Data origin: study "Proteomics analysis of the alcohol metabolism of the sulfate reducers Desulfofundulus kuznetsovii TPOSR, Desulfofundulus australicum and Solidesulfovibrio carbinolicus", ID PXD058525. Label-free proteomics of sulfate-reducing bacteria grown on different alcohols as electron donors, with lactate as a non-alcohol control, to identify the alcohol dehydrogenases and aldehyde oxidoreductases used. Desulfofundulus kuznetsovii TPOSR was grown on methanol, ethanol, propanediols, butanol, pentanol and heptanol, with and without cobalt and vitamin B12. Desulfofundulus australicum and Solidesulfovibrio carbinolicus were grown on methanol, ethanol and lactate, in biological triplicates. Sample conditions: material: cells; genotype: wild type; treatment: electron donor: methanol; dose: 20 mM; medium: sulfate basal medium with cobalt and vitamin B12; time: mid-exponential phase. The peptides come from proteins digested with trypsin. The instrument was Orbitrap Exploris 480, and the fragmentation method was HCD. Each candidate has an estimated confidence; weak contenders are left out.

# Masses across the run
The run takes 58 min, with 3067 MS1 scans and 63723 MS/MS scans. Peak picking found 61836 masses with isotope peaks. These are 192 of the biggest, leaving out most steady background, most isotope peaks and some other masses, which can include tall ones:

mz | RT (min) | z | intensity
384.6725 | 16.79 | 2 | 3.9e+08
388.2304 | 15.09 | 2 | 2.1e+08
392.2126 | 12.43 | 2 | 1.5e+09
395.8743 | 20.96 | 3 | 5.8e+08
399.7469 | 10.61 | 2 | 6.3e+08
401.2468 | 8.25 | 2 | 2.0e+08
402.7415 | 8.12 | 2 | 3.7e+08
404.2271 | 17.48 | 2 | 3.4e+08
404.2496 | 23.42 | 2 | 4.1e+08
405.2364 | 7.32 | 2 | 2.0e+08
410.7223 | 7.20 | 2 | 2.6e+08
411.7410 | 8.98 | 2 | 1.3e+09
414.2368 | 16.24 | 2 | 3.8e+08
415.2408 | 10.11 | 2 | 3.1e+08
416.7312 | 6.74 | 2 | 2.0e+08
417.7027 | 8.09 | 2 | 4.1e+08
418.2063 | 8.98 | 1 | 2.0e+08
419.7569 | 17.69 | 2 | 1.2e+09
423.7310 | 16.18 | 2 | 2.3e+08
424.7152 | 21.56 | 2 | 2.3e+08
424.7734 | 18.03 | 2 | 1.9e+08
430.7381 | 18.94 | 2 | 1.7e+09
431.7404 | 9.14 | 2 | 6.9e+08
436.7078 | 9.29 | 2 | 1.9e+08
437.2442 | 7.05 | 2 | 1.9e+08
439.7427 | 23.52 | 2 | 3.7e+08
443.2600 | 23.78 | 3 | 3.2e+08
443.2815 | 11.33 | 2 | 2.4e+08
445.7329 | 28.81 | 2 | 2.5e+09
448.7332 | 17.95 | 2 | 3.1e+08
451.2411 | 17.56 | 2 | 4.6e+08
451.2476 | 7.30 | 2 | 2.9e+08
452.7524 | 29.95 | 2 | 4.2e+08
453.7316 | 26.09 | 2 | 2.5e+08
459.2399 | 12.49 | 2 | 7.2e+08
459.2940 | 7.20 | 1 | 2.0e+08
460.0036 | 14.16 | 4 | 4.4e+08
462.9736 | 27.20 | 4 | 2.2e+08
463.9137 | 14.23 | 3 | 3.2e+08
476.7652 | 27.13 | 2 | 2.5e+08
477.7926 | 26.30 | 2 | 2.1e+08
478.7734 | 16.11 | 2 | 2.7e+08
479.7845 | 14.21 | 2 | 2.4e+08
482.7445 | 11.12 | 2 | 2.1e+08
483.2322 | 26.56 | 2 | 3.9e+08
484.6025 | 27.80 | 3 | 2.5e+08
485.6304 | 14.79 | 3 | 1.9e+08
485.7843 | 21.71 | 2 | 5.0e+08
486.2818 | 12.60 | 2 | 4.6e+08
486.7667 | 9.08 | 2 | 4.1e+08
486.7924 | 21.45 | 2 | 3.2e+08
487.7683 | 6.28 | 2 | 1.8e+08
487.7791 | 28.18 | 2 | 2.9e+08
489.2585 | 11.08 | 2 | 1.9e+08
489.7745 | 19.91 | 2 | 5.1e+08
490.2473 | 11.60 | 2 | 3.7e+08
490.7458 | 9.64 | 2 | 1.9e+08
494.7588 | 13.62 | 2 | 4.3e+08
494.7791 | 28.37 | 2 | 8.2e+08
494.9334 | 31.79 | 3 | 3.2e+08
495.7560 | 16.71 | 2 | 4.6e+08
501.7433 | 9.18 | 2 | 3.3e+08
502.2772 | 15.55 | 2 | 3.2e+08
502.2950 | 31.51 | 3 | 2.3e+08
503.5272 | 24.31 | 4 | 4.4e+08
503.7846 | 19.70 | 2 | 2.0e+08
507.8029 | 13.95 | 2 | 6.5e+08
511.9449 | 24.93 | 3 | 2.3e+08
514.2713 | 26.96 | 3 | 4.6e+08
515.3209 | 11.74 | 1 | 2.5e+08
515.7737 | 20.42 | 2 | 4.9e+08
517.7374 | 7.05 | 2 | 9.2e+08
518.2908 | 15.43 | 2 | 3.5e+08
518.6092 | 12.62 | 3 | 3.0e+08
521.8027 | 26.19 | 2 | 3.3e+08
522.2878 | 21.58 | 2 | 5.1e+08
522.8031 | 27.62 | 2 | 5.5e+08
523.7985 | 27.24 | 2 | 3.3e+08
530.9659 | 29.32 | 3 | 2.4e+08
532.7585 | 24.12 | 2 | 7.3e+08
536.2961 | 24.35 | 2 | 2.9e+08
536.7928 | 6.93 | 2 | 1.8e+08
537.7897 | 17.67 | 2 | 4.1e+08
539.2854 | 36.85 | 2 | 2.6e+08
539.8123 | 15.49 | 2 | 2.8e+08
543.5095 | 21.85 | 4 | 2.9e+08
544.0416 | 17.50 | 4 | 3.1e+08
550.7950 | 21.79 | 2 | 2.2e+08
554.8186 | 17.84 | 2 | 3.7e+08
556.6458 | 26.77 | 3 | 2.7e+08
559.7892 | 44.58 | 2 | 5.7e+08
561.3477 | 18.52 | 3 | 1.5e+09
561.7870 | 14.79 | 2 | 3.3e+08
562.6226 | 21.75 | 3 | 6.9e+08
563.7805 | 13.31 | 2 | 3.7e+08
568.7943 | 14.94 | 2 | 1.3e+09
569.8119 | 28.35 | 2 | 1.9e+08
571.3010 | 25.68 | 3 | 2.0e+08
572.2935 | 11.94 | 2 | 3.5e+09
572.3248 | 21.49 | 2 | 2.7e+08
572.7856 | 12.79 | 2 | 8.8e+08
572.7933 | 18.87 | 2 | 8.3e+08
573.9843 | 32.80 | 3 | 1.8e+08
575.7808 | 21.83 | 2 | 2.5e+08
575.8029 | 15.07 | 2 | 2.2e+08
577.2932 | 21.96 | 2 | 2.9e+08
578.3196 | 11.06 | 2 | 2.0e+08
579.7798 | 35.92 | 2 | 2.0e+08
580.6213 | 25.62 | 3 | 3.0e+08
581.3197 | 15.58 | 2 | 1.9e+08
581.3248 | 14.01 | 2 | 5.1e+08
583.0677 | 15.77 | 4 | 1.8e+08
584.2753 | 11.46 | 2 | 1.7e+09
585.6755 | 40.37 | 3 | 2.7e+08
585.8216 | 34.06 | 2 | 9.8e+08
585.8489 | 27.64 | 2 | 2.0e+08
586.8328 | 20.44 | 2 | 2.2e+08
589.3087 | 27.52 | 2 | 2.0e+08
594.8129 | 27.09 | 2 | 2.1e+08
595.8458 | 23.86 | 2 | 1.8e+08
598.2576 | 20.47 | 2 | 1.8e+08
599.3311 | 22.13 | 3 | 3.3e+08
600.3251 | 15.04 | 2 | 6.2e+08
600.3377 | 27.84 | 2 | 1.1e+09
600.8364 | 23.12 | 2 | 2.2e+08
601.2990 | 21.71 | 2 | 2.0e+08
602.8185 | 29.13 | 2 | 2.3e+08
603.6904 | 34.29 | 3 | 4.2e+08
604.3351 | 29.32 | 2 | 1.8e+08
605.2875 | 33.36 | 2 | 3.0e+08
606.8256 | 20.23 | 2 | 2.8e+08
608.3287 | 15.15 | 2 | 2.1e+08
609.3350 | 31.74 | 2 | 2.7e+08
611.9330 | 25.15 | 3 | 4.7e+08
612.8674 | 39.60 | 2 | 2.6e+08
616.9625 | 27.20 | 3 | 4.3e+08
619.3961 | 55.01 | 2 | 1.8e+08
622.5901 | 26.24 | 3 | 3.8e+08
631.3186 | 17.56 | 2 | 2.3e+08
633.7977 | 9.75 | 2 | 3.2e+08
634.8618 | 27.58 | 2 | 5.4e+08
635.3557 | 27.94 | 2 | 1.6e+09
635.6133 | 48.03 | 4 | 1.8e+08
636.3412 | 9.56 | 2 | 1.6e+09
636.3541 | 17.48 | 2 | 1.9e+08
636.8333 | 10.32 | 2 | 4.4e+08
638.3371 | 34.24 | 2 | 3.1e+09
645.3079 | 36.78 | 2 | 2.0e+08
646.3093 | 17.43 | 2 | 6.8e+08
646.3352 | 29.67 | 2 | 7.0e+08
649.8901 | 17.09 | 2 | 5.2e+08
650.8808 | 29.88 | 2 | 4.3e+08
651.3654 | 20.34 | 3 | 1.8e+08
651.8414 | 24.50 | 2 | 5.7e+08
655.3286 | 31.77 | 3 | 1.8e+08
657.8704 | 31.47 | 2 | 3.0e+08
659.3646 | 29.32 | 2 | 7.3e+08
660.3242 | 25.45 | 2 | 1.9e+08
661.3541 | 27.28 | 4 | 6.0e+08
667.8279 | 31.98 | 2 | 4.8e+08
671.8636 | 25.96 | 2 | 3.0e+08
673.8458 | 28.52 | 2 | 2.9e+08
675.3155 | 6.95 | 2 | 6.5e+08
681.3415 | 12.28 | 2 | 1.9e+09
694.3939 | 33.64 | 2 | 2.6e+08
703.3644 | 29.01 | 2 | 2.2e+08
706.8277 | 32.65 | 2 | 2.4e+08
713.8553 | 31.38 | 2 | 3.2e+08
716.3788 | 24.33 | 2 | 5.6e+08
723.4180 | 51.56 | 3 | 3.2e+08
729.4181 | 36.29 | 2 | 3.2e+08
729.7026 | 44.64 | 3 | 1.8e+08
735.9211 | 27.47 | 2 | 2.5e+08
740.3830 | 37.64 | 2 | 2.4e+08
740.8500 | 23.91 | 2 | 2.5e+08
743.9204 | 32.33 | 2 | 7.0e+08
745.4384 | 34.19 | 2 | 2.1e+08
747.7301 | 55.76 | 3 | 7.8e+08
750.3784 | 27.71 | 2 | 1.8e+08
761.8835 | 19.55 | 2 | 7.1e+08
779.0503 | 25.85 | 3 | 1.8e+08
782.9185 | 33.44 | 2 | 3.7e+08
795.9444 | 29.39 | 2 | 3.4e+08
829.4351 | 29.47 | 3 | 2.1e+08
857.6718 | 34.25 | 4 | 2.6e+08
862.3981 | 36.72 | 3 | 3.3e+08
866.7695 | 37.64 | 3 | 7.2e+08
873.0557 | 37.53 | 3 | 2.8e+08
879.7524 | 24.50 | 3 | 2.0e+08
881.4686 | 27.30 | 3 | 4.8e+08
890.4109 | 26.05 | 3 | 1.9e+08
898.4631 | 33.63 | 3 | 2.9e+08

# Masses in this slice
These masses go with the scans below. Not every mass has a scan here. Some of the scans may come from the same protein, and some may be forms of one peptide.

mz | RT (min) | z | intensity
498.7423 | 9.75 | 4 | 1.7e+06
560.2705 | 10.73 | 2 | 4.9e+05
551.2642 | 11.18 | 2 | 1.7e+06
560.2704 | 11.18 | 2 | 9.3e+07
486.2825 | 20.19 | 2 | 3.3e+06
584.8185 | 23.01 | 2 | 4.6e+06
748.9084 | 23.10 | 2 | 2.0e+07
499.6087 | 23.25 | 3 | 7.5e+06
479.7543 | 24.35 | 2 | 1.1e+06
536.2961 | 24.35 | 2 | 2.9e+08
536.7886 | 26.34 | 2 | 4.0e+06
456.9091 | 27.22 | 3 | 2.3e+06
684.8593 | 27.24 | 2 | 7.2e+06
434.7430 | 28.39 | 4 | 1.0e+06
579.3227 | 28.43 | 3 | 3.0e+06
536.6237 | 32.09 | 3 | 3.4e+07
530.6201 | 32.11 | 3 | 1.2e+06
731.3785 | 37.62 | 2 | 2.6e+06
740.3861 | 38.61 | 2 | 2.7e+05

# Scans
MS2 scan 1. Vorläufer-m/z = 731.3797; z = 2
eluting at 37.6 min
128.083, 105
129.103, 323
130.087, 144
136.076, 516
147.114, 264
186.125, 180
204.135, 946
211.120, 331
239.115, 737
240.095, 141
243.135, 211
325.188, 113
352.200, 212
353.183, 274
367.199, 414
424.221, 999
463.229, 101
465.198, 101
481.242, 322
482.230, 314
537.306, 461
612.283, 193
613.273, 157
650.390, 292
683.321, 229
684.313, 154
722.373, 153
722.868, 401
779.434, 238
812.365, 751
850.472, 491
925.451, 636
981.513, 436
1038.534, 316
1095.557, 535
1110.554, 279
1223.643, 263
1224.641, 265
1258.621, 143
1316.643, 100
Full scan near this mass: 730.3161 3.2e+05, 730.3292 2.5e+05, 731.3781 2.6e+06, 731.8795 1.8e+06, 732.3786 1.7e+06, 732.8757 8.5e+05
Peak assignments: none made
Best candidate: no peptide assigned

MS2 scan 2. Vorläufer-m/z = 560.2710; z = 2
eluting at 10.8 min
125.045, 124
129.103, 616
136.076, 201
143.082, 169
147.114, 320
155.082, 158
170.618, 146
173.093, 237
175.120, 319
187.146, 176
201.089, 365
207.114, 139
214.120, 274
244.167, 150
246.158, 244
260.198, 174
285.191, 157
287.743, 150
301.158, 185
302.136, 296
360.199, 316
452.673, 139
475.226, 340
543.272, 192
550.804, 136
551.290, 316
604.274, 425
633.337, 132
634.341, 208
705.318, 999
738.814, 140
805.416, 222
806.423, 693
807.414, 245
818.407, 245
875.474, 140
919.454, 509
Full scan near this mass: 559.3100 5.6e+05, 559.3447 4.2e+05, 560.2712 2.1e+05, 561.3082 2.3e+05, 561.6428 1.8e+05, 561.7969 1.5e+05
Peak assignments: 173.09 = a2, 175.12 = y1, 201.09 = b2, 302.14 = b3, 360.20 = y3, 475.23 = y4, 604.27 = y5, 705.32 = y6, 818.41 = y7, 919.45 = y8
Best candidate: AETLTEDGQR (near certain, 99%)
From: YfdX protein (C3Y92_06060, A0A4P6HNT1, Solidesulfovibrio carbinolicus)

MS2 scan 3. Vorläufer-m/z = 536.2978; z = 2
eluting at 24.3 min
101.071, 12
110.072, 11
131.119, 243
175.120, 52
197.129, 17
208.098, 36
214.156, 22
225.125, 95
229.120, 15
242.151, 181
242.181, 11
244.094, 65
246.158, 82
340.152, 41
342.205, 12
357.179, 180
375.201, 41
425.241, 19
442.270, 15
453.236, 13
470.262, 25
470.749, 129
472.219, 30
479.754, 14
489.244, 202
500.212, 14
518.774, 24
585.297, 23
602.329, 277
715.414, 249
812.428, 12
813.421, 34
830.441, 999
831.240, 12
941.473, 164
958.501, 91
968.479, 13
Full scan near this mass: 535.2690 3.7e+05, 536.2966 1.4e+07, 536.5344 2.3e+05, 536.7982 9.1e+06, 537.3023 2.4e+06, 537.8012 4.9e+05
Peak assignments: 101.07 = immonium Q, 175.12 = y1, 214.16 = a2, 225.13 = b2-NH3, 229.12 = int DL, 242.15 = b2, 244.09 = int QD, 246.16 = y2, 340.15 = b3-NH3, 342.21 = int DLL, 357.18 = b3, 375.20 = y3, 442.27 = a4, 453.24 = b4-NH3, 470.26 = b4, 470.75 = y8-H2O++, 472.22 = y4-NH3, 479.75 = y8++, 489.24 = y4, 585.30 = y5-NH3, 602.33 = y5, 715.41 = y6, 812.43 = y7-H2O, 813.42 = y7-NH3, 830.44 = y7, 941.47 = y8-NH3, 958.50 = y8
Best candidate: LQDLLNEAR (near certain, 99%)
From: YfdX protein (C3Y92_06060, A0A4P6HNT1, Solidesulfovibrio carbinolicus)

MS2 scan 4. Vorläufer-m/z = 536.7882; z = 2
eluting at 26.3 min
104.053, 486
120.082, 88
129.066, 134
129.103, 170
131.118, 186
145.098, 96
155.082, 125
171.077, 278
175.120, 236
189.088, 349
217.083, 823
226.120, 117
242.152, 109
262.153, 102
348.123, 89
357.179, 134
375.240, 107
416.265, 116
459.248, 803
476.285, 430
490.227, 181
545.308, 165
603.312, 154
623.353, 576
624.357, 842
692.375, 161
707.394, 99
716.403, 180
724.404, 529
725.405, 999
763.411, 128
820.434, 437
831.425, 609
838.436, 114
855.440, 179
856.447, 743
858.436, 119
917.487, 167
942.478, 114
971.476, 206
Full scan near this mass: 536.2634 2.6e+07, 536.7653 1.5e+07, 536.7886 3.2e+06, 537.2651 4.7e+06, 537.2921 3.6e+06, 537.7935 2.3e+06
Compared with scan 3, the neutral mass is about 0.98 Da heavier. The peaks in common include that scan's b2, b3 and y1. Shifted by that mass: that scan's y4 to 490.23, y5 to 603.31, y6 to 716.40, y7 to 831.43.
Peak assignments: 175.12 = y1, 242.15 = b2, 357.18 = b3, 490.23 = y4, 603.31 = y5, 716.40 = y6, 831.43 = y7
Best candidate: LQDLLN[Deamidated]EAR (very likely, 85%)
From: YfdX protein (C3Y92_06060, A0A4P6HNT1, Solidesulfovibrio carbinolicus)

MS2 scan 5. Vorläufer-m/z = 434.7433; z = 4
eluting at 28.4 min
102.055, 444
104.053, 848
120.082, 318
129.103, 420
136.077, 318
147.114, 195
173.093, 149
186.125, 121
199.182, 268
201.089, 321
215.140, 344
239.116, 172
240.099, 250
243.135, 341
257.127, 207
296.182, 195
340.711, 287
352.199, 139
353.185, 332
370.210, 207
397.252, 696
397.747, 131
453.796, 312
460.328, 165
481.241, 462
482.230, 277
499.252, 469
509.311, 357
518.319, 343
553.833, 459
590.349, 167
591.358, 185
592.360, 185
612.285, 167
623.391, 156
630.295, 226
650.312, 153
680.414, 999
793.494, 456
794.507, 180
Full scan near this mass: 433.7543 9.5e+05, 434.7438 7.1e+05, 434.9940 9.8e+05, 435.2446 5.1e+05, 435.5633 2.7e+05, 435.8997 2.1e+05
Peak assignments: 102.06 = immonium E, 104.05 = immonium M, 129.10 = y1-H2O, 136.08 = immonium Y, 147.11 = y1, 173.09 = int AE-CO, 186.13 = int GK, 201.09 = int AE, 215.14 = int LE-CO, 239.12 = b2-H2O, 240.10 = b2-NH3, 243.14 = int LE, 257.13 = b2, 340.71 = y6++, 352.20 = b3-H2O, 353.19 = b3-NH3, 370.21 = b3, 397.25 = y7++, 453.80 = y8++, 460.33 = y4, 481.24 = b4-H2O, 482.23 = b4-NH3, 499.25 = b4, 509.31 = y9-H2O++, 518.32 = y9++, 553.83 = y10++, 612.29 = b5-H2O, 623.39 = y5, 630.30 = b5, 680.41 = y6, 793.49 = y7
Best candidate: QQLEMAELLGYGKKK (near certain, 99%)
From: YfdX protein (C3Y92_06060, A0A4P6HNT1, Solidesulfovibrio carbinolicus)

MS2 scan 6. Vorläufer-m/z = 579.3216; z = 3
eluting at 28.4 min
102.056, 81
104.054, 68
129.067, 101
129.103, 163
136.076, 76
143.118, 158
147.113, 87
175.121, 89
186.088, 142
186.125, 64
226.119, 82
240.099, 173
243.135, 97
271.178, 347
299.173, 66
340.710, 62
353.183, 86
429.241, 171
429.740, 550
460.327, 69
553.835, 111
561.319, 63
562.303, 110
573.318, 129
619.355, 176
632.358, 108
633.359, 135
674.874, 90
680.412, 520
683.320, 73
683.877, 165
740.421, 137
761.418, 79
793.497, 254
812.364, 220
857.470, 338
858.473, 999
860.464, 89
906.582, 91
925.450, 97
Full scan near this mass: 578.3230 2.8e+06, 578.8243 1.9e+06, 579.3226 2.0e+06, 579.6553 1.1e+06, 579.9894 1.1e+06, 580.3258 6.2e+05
The same neutral mass as scan 5, in a different charge state and at about the same time. Shared peaks include scan 5's y1, y4, y6, y6++, y7 and y10++.
Peak assignments: 102.06 = immonium E, 104.05 = immonium M, 129.10 = y1-H2O, 136.08 = immonium Y, 147.11 = y1, 240.10 = b2-NH3, 340.71 = y6++, 353.18 = b3-NH3, 460.33 = y4, 553.84 = y10++, 573.32 = precursor-H2O+++, 619.36 = y11++, 674.87 = y12-H2O++, 680.41 = y6, 683.32 = b6-H2O, 683.88 = y12++, 740.42 = y13++, 793.50 = y7, 812.36 = b7-H2O, 906.58 = y8, 925.45 = b8-H2O
Best candidate: QQLEMAELLGYGKKK (near certain, 99%)
From: YfdX protein (C3Y92_06060, A0A4P6HNT1, Solidesulfovibrio carbinolicus)
Probable second peptide in the scan: AGGIPQAMAALR, charge 2, m/z 578.32; its peaks: 129.07 = b2, 175.12 = y1, 186.09 = b3, 299.17 = b4, 561.32 = y5, 632.36 = y6, 857.47 = y8

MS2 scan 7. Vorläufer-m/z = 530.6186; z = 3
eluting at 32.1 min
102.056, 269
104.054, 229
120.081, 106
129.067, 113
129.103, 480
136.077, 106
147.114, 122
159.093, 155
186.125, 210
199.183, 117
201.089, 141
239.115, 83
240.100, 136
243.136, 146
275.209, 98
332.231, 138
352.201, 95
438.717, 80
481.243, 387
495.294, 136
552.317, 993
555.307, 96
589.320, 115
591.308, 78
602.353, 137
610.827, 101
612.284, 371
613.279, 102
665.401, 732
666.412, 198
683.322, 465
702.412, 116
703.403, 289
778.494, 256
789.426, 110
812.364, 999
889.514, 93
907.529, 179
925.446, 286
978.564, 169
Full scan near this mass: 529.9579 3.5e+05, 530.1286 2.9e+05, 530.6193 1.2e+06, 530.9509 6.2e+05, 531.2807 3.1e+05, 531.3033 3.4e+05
Peak assignments: 102.06 = immonium E, 104.05 = immonium M, 129.10 = y1-H2O, 136.08 = immonium Y, 147.11 = y1, 186.13 = int GK, 201.09 = int AE, 239.12 = b2-H2O, 240.10 = b2-NH3, 243.14 = int EL, 275.21 = y2, 332.23 = y3, 352.20 = b3-H2O, 481.24 = b4, 495.29 = y4, 552.32 = y5, 555.31 = y10++, 610.83 = y11++, 612.28 = b5, 665.40 = y6, 683.32 = b6, 812.36 = b7, 889.51 = y8-H2O, 907.53 = y8, 925.45 = b8, 978.56 = y9
Best candidate: QQLE[Dehydrated]MAELLGYGKK (very likely, 90%)
From: YfdX protein (C3Y92_06060, A0A4P6HNT1, Solidesulfovibrio carbinolicus)

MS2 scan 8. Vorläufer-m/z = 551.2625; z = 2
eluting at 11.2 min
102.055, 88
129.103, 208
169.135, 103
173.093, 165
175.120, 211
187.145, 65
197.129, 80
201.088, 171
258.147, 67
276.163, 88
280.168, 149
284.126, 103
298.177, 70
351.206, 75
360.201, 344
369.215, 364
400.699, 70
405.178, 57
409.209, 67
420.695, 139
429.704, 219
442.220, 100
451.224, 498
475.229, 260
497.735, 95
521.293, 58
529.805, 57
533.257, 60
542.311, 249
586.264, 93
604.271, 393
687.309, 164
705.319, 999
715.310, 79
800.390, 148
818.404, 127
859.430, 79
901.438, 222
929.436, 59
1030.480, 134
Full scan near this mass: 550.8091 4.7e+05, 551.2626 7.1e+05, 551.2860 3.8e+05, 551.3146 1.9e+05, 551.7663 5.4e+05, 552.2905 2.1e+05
Against scan 2, the neutral mass is about 18.02 Da lighter. Recurring here: that scan's b2, y1, y3, y4, y5, y6 and y7. Moved by the same mass: that scan's b3 to 284.13, y8 to 901.44.
Peak assignments: 102.06 = immonium E, 169.14 = int T[Dehydrated]L-CO, 173.09 = a2, 175.12 = y1, 197.13 = int T[Dehydrated]L, 201.09 = b2, 280.17 = int T[Dehydrated]LT-H2O, 284.13 = b3, 298.18 = int T[Dehydrated]LT, 360.20 = y3, 400.70 = y7-H2O++, 442.22 = y8-H2O++, 451.22 = y8++, 475.23 = y4, 586.26 = y5-H2O, 604.27 = y5, 687.31 = y6-H2O, 705.32 = y6, 800.39 = y7-H2O, 818.40 = y7, 901.44 = y8, 1030.48 = y9
Best candidate: AET[Dehydrated]LTEDGQR (likely, 75%) / AETLT[Dehydrated]EDGQR (long shot, 10%)
From: YfdX protein (C3Y92_06060, A0A4P6HNT1, Solidesulfovibrio carbinolicus)

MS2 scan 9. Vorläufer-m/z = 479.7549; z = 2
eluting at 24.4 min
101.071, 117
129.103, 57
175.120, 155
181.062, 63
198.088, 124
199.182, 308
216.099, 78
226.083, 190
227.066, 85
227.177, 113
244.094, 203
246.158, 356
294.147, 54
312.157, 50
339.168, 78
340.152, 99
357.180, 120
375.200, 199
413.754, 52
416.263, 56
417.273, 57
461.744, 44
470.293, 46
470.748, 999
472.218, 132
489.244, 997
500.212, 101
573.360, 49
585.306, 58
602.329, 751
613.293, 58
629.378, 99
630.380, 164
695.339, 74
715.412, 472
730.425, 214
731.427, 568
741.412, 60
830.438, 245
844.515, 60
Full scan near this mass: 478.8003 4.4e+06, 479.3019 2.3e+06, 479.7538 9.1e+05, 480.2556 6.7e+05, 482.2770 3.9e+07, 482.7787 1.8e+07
Against scan 3, the neutral mass is about 113.09 Da lighter. The two peak together, so the shorter may have broken off the longer in the ion source. The peaks in common include scan 3's y1, y2, y3, y4, y5, y6 and y7. Moved by the same mass: scan 3's b3 to 244.09 (b2 here), b4 to 357.18 (b3 here).
Peak assignments: 101.07 = a1, 175.12 = y1, 199.18 = int LL-CO, 216.10 = a2, 226.08 = b2-H2O, 227.07 = b2-NH3, 227.18 = int LL, 244.09 = b2, 246.16 = y2, 339.17 = b3-H2O, 340.15 = b3-NH3, 357.18 = b3, 375.20 = y3, 470.75 = precursor-H2O++, 472.22 = y4-NH3, 489.24 = y4, 585.31 = y5-NH3, 602.33 = y5, 695.34 = b6-H2O, 715.41 = y6, 830.44 = y7
Best candidate: QDLLNEAR (near certain, 99%)
From: YfdX protein (C3Y92_06060, A0A4P6HNT1, Solidesulfovibrio carbinolicus)

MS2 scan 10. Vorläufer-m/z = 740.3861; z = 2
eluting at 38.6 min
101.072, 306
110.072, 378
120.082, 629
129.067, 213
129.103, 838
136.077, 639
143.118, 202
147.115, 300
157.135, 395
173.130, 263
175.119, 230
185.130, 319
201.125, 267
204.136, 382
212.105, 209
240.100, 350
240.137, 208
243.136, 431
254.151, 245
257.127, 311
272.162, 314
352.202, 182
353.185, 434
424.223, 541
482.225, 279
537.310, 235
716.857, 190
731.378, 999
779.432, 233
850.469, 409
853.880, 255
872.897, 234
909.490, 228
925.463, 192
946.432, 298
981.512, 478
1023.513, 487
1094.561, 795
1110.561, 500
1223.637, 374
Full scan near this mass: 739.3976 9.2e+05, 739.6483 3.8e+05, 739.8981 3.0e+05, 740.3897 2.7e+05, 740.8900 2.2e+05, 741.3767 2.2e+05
Relative to scan 6, this peptide measures about 256.19 Da lighter. Recurring here: that scan's y1. Moved by the same mass: that scan's y4 to 204.14 (y2 here), y6 to 424.22 (y4 here), y7 to 537.31 (y5 here).
Peak assignments: 101.07 = a1, 129.10 = y1-H2O, 136.08 = immonium Y, 147.12 = y1, 204.14 = y2, 240.10 = b2-NH3, 243.14 = int LE, 257.13 = b2, 352.20 = b3-H2O, 353.19 = b3-NH3, 424.22 = y4, 482.23 = b4-NH3, 537.31 = y5, 731.38 = precursor-H2O++, 779.43 = y7, 850.47 = y8, 925.46 = b8-H2O, 981.51 = y9, 1110.56 = y10, 1223.64 = y11
Best candidate: QQLEMAELLGYGK (near certain, 99%)
From: YfdX protein (C3Y92_06060, A0A4P6HNT1, Solidesulfovibrio carbinolicus)

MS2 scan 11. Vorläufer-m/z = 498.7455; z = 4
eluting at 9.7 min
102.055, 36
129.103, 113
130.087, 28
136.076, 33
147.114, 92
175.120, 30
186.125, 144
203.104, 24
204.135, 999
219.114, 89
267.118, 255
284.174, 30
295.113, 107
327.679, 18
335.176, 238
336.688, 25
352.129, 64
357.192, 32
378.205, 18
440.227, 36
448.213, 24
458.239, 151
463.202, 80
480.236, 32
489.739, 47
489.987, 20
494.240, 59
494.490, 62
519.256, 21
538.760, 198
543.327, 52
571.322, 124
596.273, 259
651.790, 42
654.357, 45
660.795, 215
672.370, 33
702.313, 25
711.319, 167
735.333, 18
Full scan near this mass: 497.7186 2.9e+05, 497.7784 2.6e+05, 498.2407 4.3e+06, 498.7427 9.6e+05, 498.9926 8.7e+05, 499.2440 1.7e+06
Peak assignments: 102.06 = immonium E, 175.12 = y1, 327.68 = b6-H2O++, 336.69 = b6++, 357.19 = b3, 440.23 = b4-H2O, 448.21 = y4, 458.24 = b4, 494.24 = precursor-H2O++++, 494.49 = precursor-NH3++++, 519.26 = y5, 538.76 = y10++, 543.33 = a5, 571.32 = b5, 596.27 = y11++, 651.79 = y12-H2O++, 654.36 = b6-H2O, 660.80 = y12++, 672.37 = b6, 702.31 = y13-H2O++, 711.32 = y13++, 735.33 = y7
Best candidate: RAETLTEDGQRSEASGER (near certain, 99%)
From: YfdX protein (C3Y92_06060, A0A4P6HNT1, Solidesulfovibrio carbinolicus)

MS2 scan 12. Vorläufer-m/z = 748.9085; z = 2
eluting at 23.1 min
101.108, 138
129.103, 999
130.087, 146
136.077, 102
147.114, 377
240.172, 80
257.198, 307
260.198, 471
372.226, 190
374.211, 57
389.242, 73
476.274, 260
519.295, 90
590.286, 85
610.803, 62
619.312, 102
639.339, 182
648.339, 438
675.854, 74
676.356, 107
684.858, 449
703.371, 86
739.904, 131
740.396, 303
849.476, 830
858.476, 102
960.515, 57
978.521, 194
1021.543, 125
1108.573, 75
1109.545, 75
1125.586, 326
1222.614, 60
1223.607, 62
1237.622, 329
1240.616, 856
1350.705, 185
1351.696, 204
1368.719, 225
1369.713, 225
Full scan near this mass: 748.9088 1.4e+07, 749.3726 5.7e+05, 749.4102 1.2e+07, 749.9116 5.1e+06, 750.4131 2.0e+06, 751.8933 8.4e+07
Peak assignments: 101.11 = a1, 129.10 = y1-H2O, 130.09 = y1-NH3, 136.08 = immonium Y, 147.11 = y1, 240.17 = b2-NH3, 257.20 = b2, 260.20 = y2, 372.23 = b3, 374.21 = int PLY, 389.24 = y3, 476.27 = y4, 519.30 = b4, 590.29 = int PLYSE, 610.80 = b10-NH3++, 619.31 = b10++, 639.34 = y5, 648.34 = b5, 675.85 = b11++, 676.36 = b11++ iso1, 684.86 = y11++, 703.37 = int PLYSEL, 739.90 = precursor-H2O++, 740.40 = precursor-NH3++, 849.48 = y7, 858.48 = b7, 960.52 = y8-H2O, 978.52 = y8, 1021.54 = b8, 1108.57 = b9, 1125.59 = y9, 1222.61 = y10-H2O, 1237.62 = b10, 1240.62 = y10, 1350.71 = b11, 1351.70 = y11-NH3, 1368.72 = y11, 1369.71 = y11 iso1
Best candidate: KKDFEPLYSELK (near certain, 99%)
From: YfdX protein (C3Y92_06060, A0A4P6HNT1, Solidesulfovibrio carbinolicus)

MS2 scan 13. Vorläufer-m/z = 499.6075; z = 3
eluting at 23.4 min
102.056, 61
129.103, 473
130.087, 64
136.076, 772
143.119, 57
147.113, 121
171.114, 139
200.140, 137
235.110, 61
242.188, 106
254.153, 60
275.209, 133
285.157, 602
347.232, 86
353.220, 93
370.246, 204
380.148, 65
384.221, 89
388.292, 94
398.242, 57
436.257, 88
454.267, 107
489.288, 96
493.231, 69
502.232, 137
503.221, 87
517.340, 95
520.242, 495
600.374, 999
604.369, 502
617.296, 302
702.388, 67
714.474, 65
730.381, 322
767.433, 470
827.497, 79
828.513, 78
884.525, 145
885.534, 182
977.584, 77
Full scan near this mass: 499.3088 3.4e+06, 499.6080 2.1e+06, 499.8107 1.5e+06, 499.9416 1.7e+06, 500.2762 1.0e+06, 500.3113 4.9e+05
Peak assignments: 102.06 = immonium E, 129.10 = y1-H2O, 130.09 = y1-NH3, 136.08 = immonium Y, 147.11 = y1, 242.19 = int LK, 275.21 = y2, 380.15 = int YSE, 384.22 = y6++, 388.29 = y3, 489.29 = y8++, 493.23 = int LYSE, 502.23 = b4-H2O, 503.22 = b4-NH3, 517.34 = y4, 520.24 = b4, 604.37 = y5, 617.30 = b5, 702.39 = a6, 730.38 = b6, 767.43 = y6
Best candidate: KDFEPLYSELKK (near certain, 99%)
From: YfdX protein (C3Y92_06060, A0A4P6HNT1, Solidesulfovibrio carbinolicus)
Probable second peptide in the scan: LGNIPGVTVK, charge 2, m/z 499.31; its peaks: 171.11 = b2, 285.16 = b3, 347.23 = y3, 398.24 = b4, 600.37 = y6, 827.50 = y8, 884.53 = y9

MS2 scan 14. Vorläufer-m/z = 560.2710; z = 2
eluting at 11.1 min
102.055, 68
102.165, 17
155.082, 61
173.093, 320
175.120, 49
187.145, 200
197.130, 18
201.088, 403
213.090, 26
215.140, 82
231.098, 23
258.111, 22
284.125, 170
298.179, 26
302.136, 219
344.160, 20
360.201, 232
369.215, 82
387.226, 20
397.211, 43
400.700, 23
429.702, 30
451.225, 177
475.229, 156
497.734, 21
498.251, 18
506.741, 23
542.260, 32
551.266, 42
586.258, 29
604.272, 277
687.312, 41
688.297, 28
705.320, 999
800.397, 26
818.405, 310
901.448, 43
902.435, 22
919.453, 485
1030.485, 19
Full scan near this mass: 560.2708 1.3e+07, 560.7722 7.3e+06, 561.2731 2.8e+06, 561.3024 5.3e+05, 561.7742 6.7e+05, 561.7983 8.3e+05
Same precursor as scan 2 and at about the same time. Shared peaks include scan 2's b3, y1, y3, y4, y5, y6, y7 and y8.
Peak assignments: 102.06 = immonium E, 173.09 = a2, 175.12 = y1, 187.15 = int TL-CO, 197.13 = int TL-H2O, 201.09 = b2, 213.09 = int ET-H2O, 215.14 = int TL, 231.10 = int ET, 284.13 = b3-H2O, 302.14 = b3, 344.16 = y6-H2O++, 360.20 = y3, 397.21 = b4-H2O, 400.70 = y7-H2O++, 451.23 = y8-H2O++, 475.23 = y4, 551.27 = precursor-H2O++, 586.26 = y5-H2O, 604.27 = y5, 687.31 = y6-H2O, 688.30 = y6-NH3, 705.32 = y6, 800.40 = y7-H2O, 818.41 = y7, 901.45 = y8-H2O, 919.45 = y8, 1030.49 = y9-H2O
Best candidate: AETLTEDGQR (near certain, 99%)
From: YfdX protein (C3Y92_06060, A0A4P6HNT1, Solidesulfovibrio carbinolicus)

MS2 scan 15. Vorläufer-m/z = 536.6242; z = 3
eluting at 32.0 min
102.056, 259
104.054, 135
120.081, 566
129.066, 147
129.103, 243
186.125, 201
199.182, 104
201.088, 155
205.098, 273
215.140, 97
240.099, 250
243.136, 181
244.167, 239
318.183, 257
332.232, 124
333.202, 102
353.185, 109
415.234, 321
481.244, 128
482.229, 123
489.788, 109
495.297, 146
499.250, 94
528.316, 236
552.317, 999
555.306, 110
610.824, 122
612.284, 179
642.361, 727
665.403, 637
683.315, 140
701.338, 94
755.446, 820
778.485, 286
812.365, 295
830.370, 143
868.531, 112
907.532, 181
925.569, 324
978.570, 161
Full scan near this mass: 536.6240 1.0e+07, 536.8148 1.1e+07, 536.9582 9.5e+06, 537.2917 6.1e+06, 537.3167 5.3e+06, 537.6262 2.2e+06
Relative to scan 7, this peptide measures about 18.02 Da heavier. Recurring here: scan 7's y3, y4, y5, y6, y8, y9 and y10++. Shifted by that mass: that scan's b4 to 499.25, b6 to 701.34, b7 to 830.37.
Peak assignments: 102.06 = immonium E, 104.05 = immonium M, 129.10 = y1-H2O, 186.13 = int GK, 201.09 = int AE, 215.14 = int LE-CO, 240.10 = b2-NH3, 243.14 = int LE, 332.23 = y3, 333.20 = y6++, 353.19 = b3-NH3, 481.24 = b4-H2O, 482.23 = b4-NH3, 489.79 = y9++, 495.30 = y4, 499.25 = b4, 552.32 = y5, 555.31 = y10++, 610.82 = y11-H2O++, 612.28 = b5-H2O, 665.40 = y6, 683.32 = b6-H2O, 701.34 = b6, 778.49 = y7, 812.37 = b7-H2O, 830.37 = b7, 907.53 = y8, 978.57 = y9
Best candidate: QQLEMAELLGYGKK (near certain, 99%)
From: YfdX protein (C3Y92_06060, A0A4P6HNT1, Solidesulfovibrio carbinolicus)
Probable second peptide in the scan: FGILNIGNPK, charge 2, m/z 536.81; its peaks: 205.10 = b2, 244.17 = y2, 318.18 = b3, 415.23 = y4, 528.32 = y5, 642.36 = y6, 755.45 = y7, 868.53 = y8

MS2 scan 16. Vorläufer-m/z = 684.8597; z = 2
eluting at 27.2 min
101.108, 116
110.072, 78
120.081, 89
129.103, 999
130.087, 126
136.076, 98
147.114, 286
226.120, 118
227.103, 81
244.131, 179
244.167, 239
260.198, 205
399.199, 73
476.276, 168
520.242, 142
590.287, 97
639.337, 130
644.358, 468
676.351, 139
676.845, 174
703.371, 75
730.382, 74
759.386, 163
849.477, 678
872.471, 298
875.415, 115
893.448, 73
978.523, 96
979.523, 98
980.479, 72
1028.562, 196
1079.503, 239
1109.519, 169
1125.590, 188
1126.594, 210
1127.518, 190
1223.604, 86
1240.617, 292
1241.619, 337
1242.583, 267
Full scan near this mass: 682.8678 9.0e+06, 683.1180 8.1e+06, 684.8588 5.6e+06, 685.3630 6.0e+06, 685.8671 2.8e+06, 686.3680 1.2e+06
Relative to scan 13, this peptide measures about 128.10 Da lighter. Shared peaks include scan 13's b4, b6 and y1. Moved by the same mass: that scan's y3 to 260.20 (y2 here), y5 to 476.28 (y4 here), y6 to 639.34 (y5 here).
Peak assignments: 101.11 = a1, 120.08 = immonium F, 129.10 = y1-H2O, 130.09 = y1-NH3, 136.08 = immonium Y, 147.11 = y1, 226.12 = b2-H2O, 227.10 = b2-NH3, 244.13 = b2, 260.20 = y2, 476.28 = y4, 520.24 = b4, 590.29 = int PLYSE, 639.34 = y5, 676.35 = precursor-NH3++, 703.37 = int PLYSEL, 730.38 = b6, 849.48 = y7, 893.45 = b7, 978.52 = y8, 979.52 = y8 iso1, 980.48 = b8, 1109.52 = b9, 1125.59 = y9, 1126.59 = y9 iso1, 1240.62 = y10, 1241.62 = y10 iso1
Best candidate: KDFEPLYSELK (near certain, 99%)
From: YfdX protein (C3Y92_06060, A0A4P6HNT1, Solidesulfovibrio carbinolicus)
Probable second peptide in the scan: VNQGVIDPMAVAR, charge 2, m/z 685.37; its peaks: 399.20 = b4, 644.36 = y6, 759.39 = y7, 872.47 = y8, 1028.56 = y10

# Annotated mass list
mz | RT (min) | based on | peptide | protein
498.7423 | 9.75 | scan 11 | RAETLTEDGQRSEASGER | YfdX protein (A0A4P6HNT1)
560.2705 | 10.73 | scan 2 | AETLTEDGQR | YfdX protein (A0A4P6HNT1)
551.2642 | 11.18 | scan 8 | AET[Dehydrated]LTEDGQR (site uncertain) | YfdX protein (A0A4P6HNT1)
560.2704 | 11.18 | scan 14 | AETLTEDGQR | YfdX protein (A0A4P6HNT1)
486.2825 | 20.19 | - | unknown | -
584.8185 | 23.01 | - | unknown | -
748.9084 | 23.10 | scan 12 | KKDFEPLYSELK | YfdX protein (A0A4P6HNT1)
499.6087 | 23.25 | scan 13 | KDFEPLYSELKK | YfdX protein (A0A4P6HNT1)
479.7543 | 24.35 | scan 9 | QDLLNEAR | YfdX protein (A0A4P6HNT1)
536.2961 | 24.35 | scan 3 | LQDLLNEAR | YfdX protein (A0A4P6HNT1)
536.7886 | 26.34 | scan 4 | LQDLLN[Deamidated]EAR | YfdX protein (A0A4P6HNT1)
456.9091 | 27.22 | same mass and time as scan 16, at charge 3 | KDFEPLYSELK | YfdX protein (A0A4P6HNT1)
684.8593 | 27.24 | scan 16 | KDFEPLYSELK | YfdX protein (A0A4P6HNT1)
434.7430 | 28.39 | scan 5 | QQLEMAELLGYGKKK | YfdX protein (A0A4P6HNT1)
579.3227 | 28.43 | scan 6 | QQLEMAELLGYGKKK | YfdX protein (A0A4P6HNT1)
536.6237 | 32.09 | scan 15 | QQLEMAELLGYGKK | YfdX protein (A0A4P6HNT1)
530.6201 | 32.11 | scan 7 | QQLE[Dehydrated]MAELLGYGKK | YfdX protein (A0A4P6HNT1)
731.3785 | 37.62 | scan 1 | unknown | -
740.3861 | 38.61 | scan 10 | QQLEMAELLGYGK | YfdX protein (A0A4P6HNT1)

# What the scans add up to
- Scans 2, 3, 4, 5, 6, 7, 8, 9, 10, 11, 12, 13, 14, 15 and 16: 10 peptides of YfdX protein (C3Y92_06060, A0A4P6HNT1, Solidesulfovibrio carbinolicus). These scans cover residues 217-269 of its 295 residues.